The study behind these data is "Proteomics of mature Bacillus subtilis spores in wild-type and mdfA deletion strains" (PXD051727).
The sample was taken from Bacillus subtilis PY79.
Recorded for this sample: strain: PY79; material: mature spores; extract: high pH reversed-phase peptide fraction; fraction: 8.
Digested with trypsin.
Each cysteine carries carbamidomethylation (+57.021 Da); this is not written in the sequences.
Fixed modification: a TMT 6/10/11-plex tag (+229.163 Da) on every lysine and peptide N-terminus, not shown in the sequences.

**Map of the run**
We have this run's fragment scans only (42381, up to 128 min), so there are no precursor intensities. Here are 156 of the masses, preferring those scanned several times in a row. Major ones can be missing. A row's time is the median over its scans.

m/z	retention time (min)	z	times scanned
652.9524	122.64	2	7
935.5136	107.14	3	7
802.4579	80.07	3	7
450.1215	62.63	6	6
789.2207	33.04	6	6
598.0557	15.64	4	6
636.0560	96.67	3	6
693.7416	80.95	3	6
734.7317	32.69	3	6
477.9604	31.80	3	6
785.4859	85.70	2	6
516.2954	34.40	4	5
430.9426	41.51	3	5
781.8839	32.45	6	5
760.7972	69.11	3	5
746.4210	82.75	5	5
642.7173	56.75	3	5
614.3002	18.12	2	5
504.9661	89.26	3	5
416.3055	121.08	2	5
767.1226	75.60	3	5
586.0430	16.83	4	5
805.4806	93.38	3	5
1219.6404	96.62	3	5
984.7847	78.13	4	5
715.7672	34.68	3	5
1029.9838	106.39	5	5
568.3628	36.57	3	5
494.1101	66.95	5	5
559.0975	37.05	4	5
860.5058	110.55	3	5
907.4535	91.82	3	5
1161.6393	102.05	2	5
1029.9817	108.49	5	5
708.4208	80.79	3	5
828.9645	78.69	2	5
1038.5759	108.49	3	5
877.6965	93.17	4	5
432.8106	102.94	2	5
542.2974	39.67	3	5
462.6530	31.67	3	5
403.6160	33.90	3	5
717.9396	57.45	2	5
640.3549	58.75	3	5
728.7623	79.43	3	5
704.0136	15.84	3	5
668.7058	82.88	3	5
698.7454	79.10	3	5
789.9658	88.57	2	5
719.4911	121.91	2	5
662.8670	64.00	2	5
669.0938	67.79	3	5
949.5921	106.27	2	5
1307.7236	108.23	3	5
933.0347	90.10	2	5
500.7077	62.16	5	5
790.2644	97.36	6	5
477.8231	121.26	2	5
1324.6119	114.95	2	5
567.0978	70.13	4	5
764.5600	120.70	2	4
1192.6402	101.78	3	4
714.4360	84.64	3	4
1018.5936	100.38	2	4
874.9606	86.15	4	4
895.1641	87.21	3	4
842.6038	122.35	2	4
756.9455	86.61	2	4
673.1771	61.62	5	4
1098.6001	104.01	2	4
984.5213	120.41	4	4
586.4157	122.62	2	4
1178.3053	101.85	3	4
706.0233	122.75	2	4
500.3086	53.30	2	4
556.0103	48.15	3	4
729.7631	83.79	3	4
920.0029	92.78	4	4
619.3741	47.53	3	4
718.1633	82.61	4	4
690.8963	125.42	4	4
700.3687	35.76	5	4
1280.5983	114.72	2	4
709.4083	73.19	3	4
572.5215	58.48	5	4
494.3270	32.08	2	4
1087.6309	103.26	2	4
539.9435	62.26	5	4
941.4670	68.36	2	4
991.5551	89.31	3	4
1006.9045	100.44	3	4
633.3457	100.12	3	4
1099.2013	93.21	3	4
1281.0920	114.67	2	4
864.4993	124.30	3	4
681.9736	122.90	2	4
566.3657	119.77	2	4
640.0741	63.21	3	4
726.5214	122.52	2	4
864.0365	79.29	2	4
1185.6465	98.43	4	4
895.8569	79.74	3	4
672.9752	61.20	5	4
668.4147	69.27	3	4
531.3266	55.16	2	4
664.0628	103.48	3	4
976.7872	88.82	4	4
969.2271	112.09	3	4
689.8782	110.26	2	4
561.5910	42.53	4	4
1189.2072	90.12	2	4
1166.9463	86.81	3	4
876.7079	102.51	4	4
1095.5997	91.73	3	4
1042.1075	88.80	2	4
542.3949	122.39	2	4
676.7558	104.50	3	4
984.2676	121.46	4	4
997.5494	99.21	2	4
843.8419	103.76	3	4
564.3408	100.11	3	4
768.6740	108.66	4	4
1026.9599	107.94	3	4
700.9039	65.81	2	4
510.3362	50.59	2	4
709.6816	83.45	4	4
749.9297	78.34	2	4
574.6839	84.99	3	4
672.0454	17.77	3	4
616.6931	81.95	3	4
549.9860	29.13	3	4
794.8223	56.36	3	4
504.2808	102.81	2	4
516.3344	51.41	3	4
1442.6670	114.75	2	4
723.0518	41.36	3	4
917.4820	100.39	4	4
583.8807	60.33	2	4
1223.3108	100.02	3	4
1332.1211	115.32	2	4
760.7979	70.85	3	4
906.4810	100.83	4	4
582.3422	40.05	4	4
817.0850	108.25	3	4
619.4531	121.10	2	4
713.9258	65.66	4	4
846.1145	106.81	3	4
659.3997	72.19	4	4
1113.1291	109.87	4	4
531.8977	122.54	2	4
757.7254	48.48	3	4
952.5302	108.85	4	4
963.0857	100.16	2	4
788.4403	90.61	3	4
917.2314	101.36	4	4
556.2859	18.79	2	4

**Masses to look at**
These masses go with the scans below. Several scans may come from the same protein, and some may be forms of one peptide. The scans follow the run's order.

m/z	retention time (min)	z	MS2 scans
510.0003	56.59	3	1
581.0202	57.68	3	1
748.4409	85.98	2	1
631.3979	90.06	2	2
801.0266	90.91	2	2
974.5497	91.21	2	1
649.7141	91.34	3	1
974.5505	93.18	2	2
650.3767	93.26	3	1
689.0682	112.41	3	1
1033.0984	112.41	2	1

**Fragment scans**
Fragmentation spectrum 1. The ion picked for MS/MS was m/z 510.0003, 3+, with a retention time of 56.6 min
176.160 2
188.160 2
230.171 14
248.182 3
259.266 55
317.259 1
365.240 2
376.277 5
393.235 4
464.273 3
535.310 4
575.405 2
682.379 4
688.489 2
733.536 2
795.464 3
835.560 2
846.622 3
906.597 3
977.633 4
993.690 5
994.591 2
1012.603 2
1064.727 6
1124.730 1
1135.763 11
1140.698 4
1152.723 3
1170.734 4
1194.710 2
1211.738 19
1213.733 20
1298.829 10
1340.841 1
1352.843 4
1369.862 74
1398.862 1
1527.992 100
Ion assignments: y1+ 376.28 | y2+ 733.54 | y3+ 846.62 | y4+ 993.69 | y5+ 1064.73 | y6+ 1135.76 | b1+ 393.24 | b2+ 464.27 | b3+ 535.31 | b4+ 682.38 | b5+ 795.46 | b6+ 1152.72 | a1+ 365.24 | a6+ 1124.73 | prec+ 1527.99 | cleaved tag 230.17
Best match: YAAFLKK
P(correct): 90%
Source protein: D-alanine--D-alanine ligase (ddl, P96612)

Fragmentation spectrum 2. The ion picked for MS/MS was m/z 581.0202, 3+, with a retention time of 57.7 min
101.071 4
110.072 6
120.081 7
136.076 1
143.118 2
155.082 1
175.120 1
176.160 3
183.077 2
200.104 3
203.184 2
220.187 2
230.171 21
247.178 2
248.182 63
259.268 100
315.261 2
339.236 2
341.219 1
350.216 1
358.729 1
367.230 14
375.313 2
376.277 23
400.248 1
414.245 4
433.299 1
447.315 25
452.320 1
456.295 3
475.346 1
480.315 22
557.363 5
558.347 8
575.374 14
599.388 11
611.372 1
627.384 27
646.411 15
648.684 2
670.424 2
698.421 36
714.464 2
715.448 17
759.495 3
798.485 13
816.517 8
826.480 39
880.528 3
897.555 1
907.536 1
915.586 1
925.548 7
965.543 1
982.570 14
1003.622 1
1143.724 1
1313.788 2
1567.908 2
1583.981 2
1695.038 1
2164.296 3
Ion assignments: y1+ 376.28 | y2+ 447.32 | y3+ 575.37 | y4+ 646.41 | y5+ 759.50 | y6+ 816.52 | y7+ 915.59 | b1+ 367.23 | b2+ 480.32 | b3+ 627.38 | b4+ 698.42 | b5+ 826.48 | b6+ 925.55 | b7+ 982.57 | y3-H2O+ 557.36 | y3-NH3+ 558.35 | y6-NH3++ 400.25 | b6-H2O+ 907.54 | b7-NH3+ 965.54 | a1+ 339.24 | a2+ 452.32 | a3+ 599.39 | a4+ 670.42 | a5+ 798.49 | a6+ 897.56 | AQ internal 200.10 | VGLA internal 341.22 | imm(Q) 101.07 | imm(H) 110.07 | imm(F) 120.08 | cleaved tag 230.17
Best match: HLFAQVGLAQAK
P(correct): 99%
Source protein: D-alanine--D-alanine ligase (ddl, P96612)

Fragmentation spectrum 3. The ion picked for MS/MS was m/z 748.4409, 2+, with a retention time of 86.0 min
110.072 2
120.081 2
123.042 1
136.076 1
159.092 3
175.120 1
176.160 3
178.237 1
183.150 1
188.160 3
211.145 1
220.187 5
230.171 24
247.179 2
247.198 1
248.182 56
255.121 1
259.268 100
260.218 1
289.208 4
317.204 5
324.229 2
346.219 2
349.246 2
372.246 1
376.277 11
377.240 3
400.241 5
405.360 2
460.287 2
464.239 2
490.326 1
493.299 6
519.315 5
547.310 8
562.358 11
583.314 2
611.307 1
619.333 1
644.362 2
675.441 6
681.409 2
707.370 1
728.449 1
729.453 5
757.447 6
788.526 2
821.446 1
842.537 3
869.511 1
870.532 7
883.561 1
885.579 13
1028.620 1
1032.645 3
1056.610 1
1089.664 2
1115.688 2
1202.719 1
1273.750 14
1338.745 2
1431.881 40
Ion assignments: y1+ 376.28 | y2+ 562.36 | y3+ 675.44 | y4+ 788.53 | y5+ 885.58 | y6+ 1032.65 | b1+ 317.20 | b2+ 464.24 | b3+ 611.31 | b5+ 821.45 | y7-CH4SO+ 1115.69 | b2-CH4SO+ 400.24 | b3-CH4SO+ 547.31 | b4-CH4SO+ 644.36 | b5-CH4SO+ 757.45 | b6-CH4SO+ 870.53 | b7-CH4SO+ 1056.61 | a1+ 289.21 | a3+ 583.31 | imm(F) 120.08 | imm(W) 159.09 | cleaved tag 230.17
Best match: SM[Oxidation]FPLLWK
P(correct): 99%
Source protein: D-alanine--D-alanine ligase (ddl, P96612)

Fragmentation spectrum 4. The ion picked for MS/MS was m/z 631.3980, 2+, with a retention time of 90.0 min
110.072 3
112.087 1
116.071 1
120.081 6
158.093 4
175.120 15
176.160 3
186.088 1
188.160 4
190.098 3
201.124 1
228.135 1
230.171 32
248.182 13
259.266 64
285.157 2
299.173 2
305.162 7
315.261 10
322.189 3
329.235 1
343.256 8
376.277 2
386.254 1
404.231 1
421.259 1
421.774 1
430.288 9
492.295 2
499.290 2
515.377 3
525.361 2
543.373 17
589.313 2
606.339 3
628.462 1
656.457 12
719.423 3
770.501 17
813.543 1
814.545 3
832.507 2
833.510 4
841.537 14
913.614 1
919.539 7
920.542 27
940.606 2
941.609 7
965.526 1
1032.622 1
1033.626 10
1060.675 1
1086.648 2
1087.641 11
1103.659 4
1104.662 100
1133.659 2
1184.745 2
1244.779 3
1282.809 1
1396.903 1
Ion assignments: y1+ 175.12 | y2+ 322.19 | y3+ 421.26 | y4+ 492.30 | y5+ 606.34 | y6+ 719.42 | y7+ 832.51 | y8+ 919.54 | b1+ 343.26 | b2+ 430.29 | b3+ 543.37 | b4+ 656.46 | b5+ 770.50 | b6+ 841.54 | b7+ 940.61 | y1-NH3+ 158.09 | y2-NH3+ 305.16 | y3-NH3+ 404.23 | y5-NH3+ 589.31 | b3-H2O+ 525.36 | a1+ 315.26 | a3+ 515.38 | a4+ 628.46 | a6+ 813.54 | NAV internal 285.16 | INA internal 299.17 | imm(R-NH3) 112.09 | imm(F) 120.08 | cleaved tag 230.17
Best match: ISLINAVFR
P(correct): 99%
Source protein: Uncharacterized membrane protein YezF (yezF, C0H3X3)

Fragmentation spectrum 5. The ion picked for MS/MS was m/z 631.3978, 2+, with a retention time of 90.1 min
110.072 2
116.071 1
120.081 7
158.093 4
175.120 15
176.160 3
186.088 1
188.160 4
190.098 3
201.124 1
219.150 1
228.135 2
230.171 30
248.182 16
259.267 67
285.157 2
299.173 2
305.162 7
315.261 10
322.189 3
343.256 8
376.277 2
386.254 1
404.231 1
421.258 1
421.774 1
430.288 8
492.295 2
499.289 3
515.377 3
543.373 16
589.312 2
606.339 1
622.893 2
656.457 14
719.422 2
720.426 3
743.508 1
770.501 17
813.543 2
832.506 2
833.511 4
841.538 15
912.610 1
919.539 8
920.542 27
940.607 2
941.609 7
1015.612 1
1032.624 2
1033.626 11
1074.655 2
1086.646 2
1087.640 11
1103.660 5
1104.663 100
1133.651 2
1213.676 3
Same precursor as scan 4 and at about the same time. The peaks in common include that scan's y1+, y2+, y3+, y4+, y5+, y6+, y7+ and y8+.
Ion assignments: y1+ 175.12 | y2+ 322.19 | y3+ 421.26 | y4+ 492.30 | y5+ 606.34 | y6+ 719.42 | y7+ 832.51 | y8+ 919.54 | b1+ 343.26 | b2+ 430.29 | b3+ 543.37 | b4+ 656.46 | b5+ 770.50 | b6+ 841.54 | b7+ 940.61 | y1-NH3+ 158.09 | y2-NH3+ 305.16 | y3-NH3+ 404.23 | y5-NH3+ 589.31 | a1+ 315.26 | a3+ 515.38 | a6+ 813.54 | a7+ 912.61 | NAV internal 285.16 | INA internal 299.17 | imm(F) 120.08 | cleaved tag 230.17
Best match: ISLINAVFR
P(correct): 99%
Source protein: Uncharacterized membrane protein YezF (yezF, C0H3X3)

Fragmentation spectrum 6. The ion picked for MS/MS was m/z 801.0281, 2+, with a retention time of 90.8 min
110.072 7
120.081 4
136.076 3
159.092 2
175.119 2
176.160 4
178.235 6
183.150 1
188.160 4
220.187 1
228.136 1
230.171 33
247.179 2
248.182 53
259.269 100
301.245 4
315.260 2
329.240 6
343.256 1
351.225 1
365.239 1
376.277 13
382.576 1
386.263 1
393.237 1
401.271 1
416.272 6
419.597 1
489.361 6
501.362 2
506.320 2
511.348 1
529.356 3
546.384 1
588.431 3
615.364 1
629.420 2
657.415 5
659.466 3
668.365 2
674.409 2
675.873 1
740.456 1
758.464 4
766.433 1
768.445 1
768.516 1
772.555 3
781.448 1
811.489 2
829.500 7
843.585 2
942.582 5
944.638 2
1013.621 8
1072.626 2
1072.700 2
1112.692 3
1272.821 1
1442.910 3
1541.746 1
Ion assignments: y1+ 376.28 | y2+ 489.36 | y3+ 588.43 | y4+ 659.47 | y5+ 772.56 | y6+ 843.59 | y7+ 944.64 | y8+ 1072.70 | y10+ 1272.82 | b1+ 329.24 | b2+ 416.27 | b3+ 529.36 | b4+ 657.42 | b5+ 758.46 | b6+ 829.50 | b7+ 942.58 | b8+ 1013.62 | b9+ 1112.69 | b3-H2O+ 511.35 | b5-H2O+ 740.46 | b6-H2O+ 811.49 | a1+ 301.25 | a3+ 501.36 | a4+ 629.42 | cleaved tag 230.17
Best match: VSLQTALAVIK
P(correct): 99%
Source protein: D-alanine--D-alanine ligase (ddl, P96612)

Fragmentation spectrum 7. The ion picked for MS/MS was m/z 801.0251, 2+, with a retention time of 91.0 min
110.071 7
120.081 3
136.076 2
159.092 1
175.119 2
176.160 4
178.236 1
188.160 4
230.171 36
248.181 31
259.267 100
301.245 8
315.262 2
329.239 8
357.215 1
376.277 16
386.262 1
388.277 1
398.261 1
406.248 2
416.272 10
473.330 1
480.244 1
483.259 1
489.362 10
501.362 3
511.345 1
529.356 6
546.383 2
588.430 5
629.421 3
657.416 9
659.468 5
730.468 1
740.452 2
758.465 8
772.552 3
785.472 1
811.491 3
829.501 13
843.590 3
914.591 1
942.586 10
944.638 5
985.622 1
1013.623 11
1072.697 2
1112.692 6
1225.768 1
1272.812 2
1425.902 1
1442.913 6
Same precursor as scan 6 and at about the same time. The peaks in common include scan 6's y2+, y3+, y4+, y5+, y6+, y7+, y8+ and y10+.
Ion assignments: y1+ 376.28 | y2+ 489.36 | y3+ 588.43 | y4+ 659.47 | y5+ 772.55 | y6+ 843.59 | y7+ 944.64 | y8+ 1072.70 | y10+ 1272.81 | b1+ 329.24 | b2+ 416.27 | b3+ 529.36 | b4+ 657.42 | b5+ 758.47 | b6+ 829.50 | b7+ 942.59 | b8+ 1013.62 | b9+ 1112.69 | b10+ 1225.77 | b2-H2O+ 398.26 | b3-H2O+ 511.35 | b5-H2O+ 740.45 | b6-H2O+ 811.49 | a1+ 301.25 | a2+ 388.28 | a3+ 501.36 | a4+ 629.42 | a5+ 730.47 | a7+ 914.59 | a8+ 985.62 | TALA internal 357.22 | cleaved tag 230.17
Best match: VSLQTALAVIK
P(correct): 99%
Source protein: D-alanine--D-alanine ligase (ddl, P96612)

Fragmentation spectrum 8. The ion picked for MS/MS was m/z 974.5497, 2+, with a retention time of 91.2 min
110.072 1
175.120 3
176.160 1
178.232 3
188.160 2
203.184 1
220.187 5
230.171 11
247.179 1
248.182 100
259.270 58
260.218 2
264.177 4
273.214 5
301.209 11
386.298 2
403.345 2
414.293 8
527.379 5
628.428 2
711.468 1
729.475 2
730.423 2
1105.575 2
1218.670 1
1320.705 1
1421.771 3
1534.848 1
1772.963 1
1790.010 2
Ion assignments: y1+ 175.12 | y6+ 730.42 | y12+ 1320.71 | b1+ 301.21 | b2+ 414.29 | b3+ 527.38 | b4+ 628.43 | b5+ 729.48 | b5-H2O+ 711.47 | a1+ 273.21 | a2+ 386.30 | cleaved tag 230.17
Best match: AILTTLGGFN[Deamidated]SNQLLR
P(correct): 50%
Alternative assignments: AILTTLGGFNSNQLLR as its M+1 isotope, 20%
Source protein: Putative carboxypeptidase YocD (yocD, O35046), if the peptide is right

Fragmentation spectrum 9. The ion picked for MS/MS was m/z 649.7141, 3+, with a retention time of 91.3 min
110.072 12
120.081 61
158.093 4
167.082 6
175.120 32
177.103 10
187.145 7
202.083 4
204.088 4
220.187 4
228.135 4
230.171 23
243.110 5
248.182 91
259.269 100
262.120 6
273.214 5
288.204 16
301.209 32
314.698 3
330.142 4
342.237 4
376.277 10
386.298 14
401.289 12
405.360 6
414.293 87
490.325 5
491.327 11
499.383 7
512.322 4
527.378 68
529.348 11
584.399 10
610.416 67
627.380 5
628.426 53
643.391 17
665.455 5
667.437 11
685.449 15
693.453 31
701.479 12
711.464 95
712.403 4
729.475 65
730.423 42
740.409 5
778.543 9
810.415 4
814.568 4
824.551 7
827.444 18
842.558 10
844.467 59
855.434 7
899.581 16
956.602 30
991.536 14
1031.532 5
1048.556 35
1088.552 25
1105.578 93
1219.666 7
Ion assignments: y1+ 175.12 | y2+ 288.20 | y3+ 401.29 | y4+ 529.35 | y5+ 643.39 | y6+ 730.42 | y7+ 844.47 | y8+ 991.54 | y9+ 1048.56 | y10+ 1105.58 | b1+ 301.21 | b2+ 414.29 | b3+ 527.38 | b4+ 628.43 | b5+ 729.48 | b6+ 842.56 | b7+ 899.58 | b8+ 956.60 | y1-NH3+ 158.09 | y4-NH3+ 512.32 | y7-NH3+ 827.44 | y9-NH3+ 1031.53 | y10-NH3+ 1088.55 | b4-H2O+ 610.42 | b5-H2O+ 711.46 | b6-H2O+ 824.55 | a1+ 273.21 | a2+ 386.30 | a3+ 499.38 | a5+ 701.48 | a6+ 814.57 | NS internal 202.08 | LGG internal 228.14 | NQ internal 243.11 | FN internal 262.12 | SNQ internal 330.14 | imm(F) 120.08 | cleaved tag 230.17
Best match: AILTTLGGFNSNQLLR
P(correct): 99%
Source protein: Putative carboxypeptidase YocD (yocD, O35046)

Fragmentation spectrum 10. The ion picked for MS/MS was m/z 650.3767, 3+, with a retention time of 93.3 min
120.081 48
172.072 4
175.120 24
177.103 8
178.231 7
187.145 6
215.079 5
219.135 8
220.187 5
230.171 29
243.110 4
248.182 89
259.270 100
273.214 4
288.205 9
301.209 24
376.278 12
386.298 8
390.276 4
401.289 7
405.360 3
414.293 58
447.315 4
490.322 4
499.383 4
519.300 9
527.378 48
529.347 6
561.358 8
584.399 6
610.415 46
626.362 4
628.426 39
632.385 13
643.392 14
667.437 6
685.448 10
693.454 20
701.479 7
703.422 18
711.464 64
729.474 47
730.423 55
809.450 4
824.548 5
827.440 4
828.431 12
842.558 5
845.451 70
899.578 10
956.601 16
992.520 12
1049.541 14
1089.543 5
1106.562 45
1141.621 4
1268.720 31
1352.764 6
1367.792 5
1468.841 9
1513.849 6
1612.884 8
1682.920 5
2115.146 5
Ion assignments: y1+ 175.12 | y2+ 288.21 | y3+ 401.29 | y4+ 529.35 | y5+ 643.39 | y6+ 730.42 | y7+ 845.45 | y8+ 992.52 | y9+ 1049.54 | y10+ 1106.56 | b1+ 301.21 | b2+ 414.29 | b3+ 527.38 | b4+ 628.43 | b5+ 729.47 | b6+ 842.56 | b7+ 899.58 | b8+ 956.60 | y5-NH3+ 626.36 | y7-H2O+ 827.44 | y7-NH3+ 828.43 | y10-NH3+ 1089.54 | b4-H2O+ 610.42 | b5-H2O+ 711.46 | b6-H2O+ 824.55 | a1+ 273.21 | a2+ 386.30 | a3+ 499.38 | a5+ 701.48 | NQ internal 243.11 | imm(F) 120.08 | cleaved tag 230.17
Best match: AILTTLGGFN[Deamidated]SNQLLR as its M+1 isotope
P(correct): 90%
Source protein: Putative carboxypeptidase YocD (yocD, O35046)

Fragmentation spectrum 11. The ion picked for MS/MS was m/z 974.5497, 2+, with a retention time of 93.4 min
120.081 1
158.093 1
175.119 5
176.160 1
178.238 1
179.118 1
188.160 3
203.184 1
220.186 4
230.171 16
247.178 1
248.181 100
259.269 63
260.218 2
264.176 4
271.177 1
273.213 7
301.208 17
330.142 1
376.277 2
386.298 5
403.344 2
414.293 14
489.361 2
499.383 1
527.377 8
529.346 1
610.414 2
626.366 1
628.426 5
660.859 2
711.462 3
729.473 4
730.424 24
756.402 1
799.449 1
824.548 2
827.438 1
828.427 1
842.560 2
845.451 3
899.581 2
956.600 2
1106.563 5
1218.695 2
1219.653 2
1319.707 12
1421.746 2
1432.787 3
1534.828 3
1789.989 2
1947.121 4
Relative to scan 9, this peptide measures about 0.96 Da heavier. Shared peaks include that scan's b4+, b5+, b6+, b7+, b8+, y1+, y4+ and y6+. Moved by the same mass: scan 9's y10+ to 1106.56.
Ion assignments: y1+ 175.12 | y4+ 529.35 | y6+ 730.42 | y7+ 845.45 | y10+ 1106.56 | y11+ 1219.65 | y13+ 1421.75 | y14+ 1534.83 | b1+ 301.21 | b2+ 414.29 | b3+ 527.38 | b4+ 628.43 | b5+ 729.47 | b6+ 842.56 | b7+ 899.58 | b8+ 956.60 | b10+ 1218.70 | y1-NH3+ 158.09 | y2-NH3+ 271.18 | y5-NH3+ 626.37 | y7-H2O+ 827.44 | y7-NH3+ 828.43 | b4-H2O+ 610.41 | b5-H2O+ 711.46 | b6-H2O+ 824.55 | a1+ 273.21 | a2+ 386.30 | a3+ 499.38 | SNQ internal 330.14 | imm(F) 120.08 | cleaved tag 230.17
Best match: AILTTLGGFN[Deamidated]SNQLLR
P(correct): 90%
Source protein: Putative carboxypeptidase YocD (yocD, O35046)

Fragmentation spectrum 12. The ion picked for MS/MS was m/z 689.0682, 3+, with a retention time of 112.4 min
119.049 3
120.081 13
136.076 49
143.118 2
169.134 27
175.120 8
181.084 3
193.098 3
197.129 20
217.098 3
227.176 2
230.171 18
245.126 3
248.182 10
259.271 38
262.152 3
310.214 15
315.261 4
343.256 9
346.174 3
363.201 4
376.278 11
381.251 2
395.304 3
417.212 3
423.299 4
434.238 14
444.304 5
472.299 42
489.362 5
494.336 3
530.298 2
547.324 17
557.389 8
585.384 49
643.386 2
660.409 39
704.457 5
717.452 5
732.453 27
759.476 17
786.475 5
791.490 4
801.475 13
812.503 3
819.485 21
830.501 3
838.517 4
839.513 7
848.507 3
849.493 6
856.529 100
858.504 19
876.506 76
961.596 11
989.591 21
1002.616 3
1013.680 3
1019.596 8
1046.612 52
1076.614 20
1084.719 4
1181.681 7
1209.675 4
Ion assignments: y1+ 175.12 | y2+ 262.15 | y3+ 363.20 | y4+ 434.24 | y5+ 547.32 | y6+ 660.41 | y7+ 759.48 | y8+ 856.53 | y9+ 1019.60 | y10+ 1076.61 | b1+ 343.26 | b2+ 472.30 | b3+ 585.38 | b4+ 732.45 | b5+ 819.49 | b6+ 876.51 | b7+ 989.59 | b8+ 1046.61 | b9+ 1209.68 | y2-NH3+ 245.13 | y3-NH3+ 346.17 | y4-NH3+ 417.21 | y5-NH3+ 530.30 | y6-NH3+ 643.39 | y8-H2O+ 838.52 | b5-H2O+ 801.48 | b6-H2O+ 858.50 | a1+ 315.26 | a2+ 444.30 | a3+ 557.39 | a4+ 704.46 | a5+ 791.49 | a6+ 848.51 | a7+ 961.60 | a9+ 1181.68 | PV-CO internal 169.13 | PV internal 197.13 | LL internal 227.18 | PVL internal 310.21 | PVLL internal 423.30 | PVLLA internal 494.34 | imm(F) 120.08 | imm(Y) 136.08 | cleaved tag 230.17
Best match: LEIFSGLGYPVLLATSR
P(correct): 99%
Source protein: Dihydropteroate synthase (sul, P28822)

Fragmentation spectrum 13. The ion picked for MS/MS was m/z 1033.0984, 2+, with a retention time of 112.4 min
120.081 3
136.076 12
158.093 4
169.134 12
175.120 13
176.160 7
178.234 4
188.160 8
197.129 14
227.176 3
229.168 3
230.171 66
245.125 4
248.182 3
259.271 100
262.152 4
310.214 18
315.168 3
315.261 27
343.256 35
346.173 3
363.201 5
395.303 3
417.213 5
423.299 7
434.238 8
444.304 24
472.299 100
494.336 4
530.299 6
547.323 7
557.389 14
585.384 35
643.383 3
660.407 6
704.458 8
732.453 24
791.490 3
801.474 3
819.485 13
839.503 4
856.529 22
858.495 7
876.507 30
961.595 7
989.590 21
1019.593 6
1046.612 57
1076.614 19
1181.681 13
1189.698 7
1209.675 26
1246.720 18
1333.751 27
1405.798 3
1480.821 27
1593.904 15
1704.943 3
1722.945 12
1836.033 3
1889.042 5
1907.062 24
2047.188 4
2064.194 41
The same neutral mass as scan 12, in a different charge state and at about the same time. Recurring here: scan 12's y2+, y3+, y4+, y5+, y6+, y8+, y9+ and y10+.
Ion assignments: y1+ 175.12 | y2+ 262.15 | y3+ 363.20 | y4+ 434.24 | y5+ 547.32 | y6+ 660.41 | y8+ 856.53 | y9+ 1019.59 | y10+ 1076.61 | y11+ 1189.70 | y12+ 1246.72 | y13+ 1333.75 | y14+ 1480.82 | y15+ 1593.90 | y16+ 1722.95 | b1+ 343.26 | b2+ 472.30 | b3+ 585.38 | b4+ 732.45 | b5+ 819.49 | b6+ 876.51 | b7+ 989.59 | b8+ 1046.61 | b9+ 1209.68 | b11+ 1405.80 | y1-NH3+ 158.09 | y2-NH3+ 245.13 | y3-NH3+ 346.17 | y4-NH3+ 417.21 | y5-NH3+ 530.30 | y6-NH3+ 643.38 | y8-NH3+ 839.50 | y16-H2O+ 1704.94 | b5-H2O+ 801.47 | b6-H2O+ 858.50 | a1+ 315.26 | a2+ 444.30 | a3+ 557.39 | a4+ 704.46 | a5+ 791.49 | a7+ 961.60 | a9+ 1181.68 | PV-CO internal 169.13 | PV internal 197.13 | LL internal 227.18 | PVL internal 310.21 | SGLG internal 315.17 | PVLL internal 423.30 | PVLLA internal 494.34 | imm(F) 120.08 | imm(Y) 136.08 | cleaved tag 230.17
Best match: LEIFSGLGYPVLLATSR
P(correct): 99%
Source protein: Dihydropteroate synthase (sul, P28822)

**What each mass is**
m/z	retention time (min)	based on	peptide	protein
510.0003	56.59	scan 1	YAAFLKK	ddl
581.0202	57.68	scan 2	HLFAQVGLAQAK	ddl
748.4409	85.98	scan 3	SM[Oxidation]FPLLWK	ddl
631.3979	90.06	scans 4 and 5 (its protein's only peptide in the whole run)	ISLINAVFR	yezF (rests on one peptide)
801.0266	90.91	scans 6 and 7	VSLQTALAVIK	ddl
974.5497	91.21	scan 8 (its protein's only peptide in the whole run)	AILTTLGGFN[Deamidated]SNQLLR (only a guess)	yocD, if the peptide is right (rests on one peptide)
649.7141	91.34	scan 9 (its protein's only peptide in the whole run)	AILTTLGGFNSNQLLR	yocD (rests on one peptide)
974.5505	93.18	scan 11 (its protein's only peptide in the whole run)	AILTTLGGFN[Deamidated]SNQLLR	yocD (rests on one peptide)
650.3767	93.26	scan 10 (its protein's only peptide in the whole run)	AILTTLGGFN[Deamidated]SNQLLR as its M+1 isotope	yocD (rests on one peptide)
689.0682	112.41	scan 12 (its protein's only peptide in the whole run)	LEIFSGLGYPVLLATSR	sul (rests on one peptide)
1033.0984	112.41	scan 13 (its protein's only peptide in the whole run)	LEIFSGLGYPVLLATSR	sul (rests on one peptide)

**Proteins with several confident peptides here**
- Scans 1, 2, 3, 6 and 7: 4 peptides of D-alanine--D-alanine ligase (ddl, P96612). These scans cover residues 11-21, 134-152 and 316-323 of its 354 residues.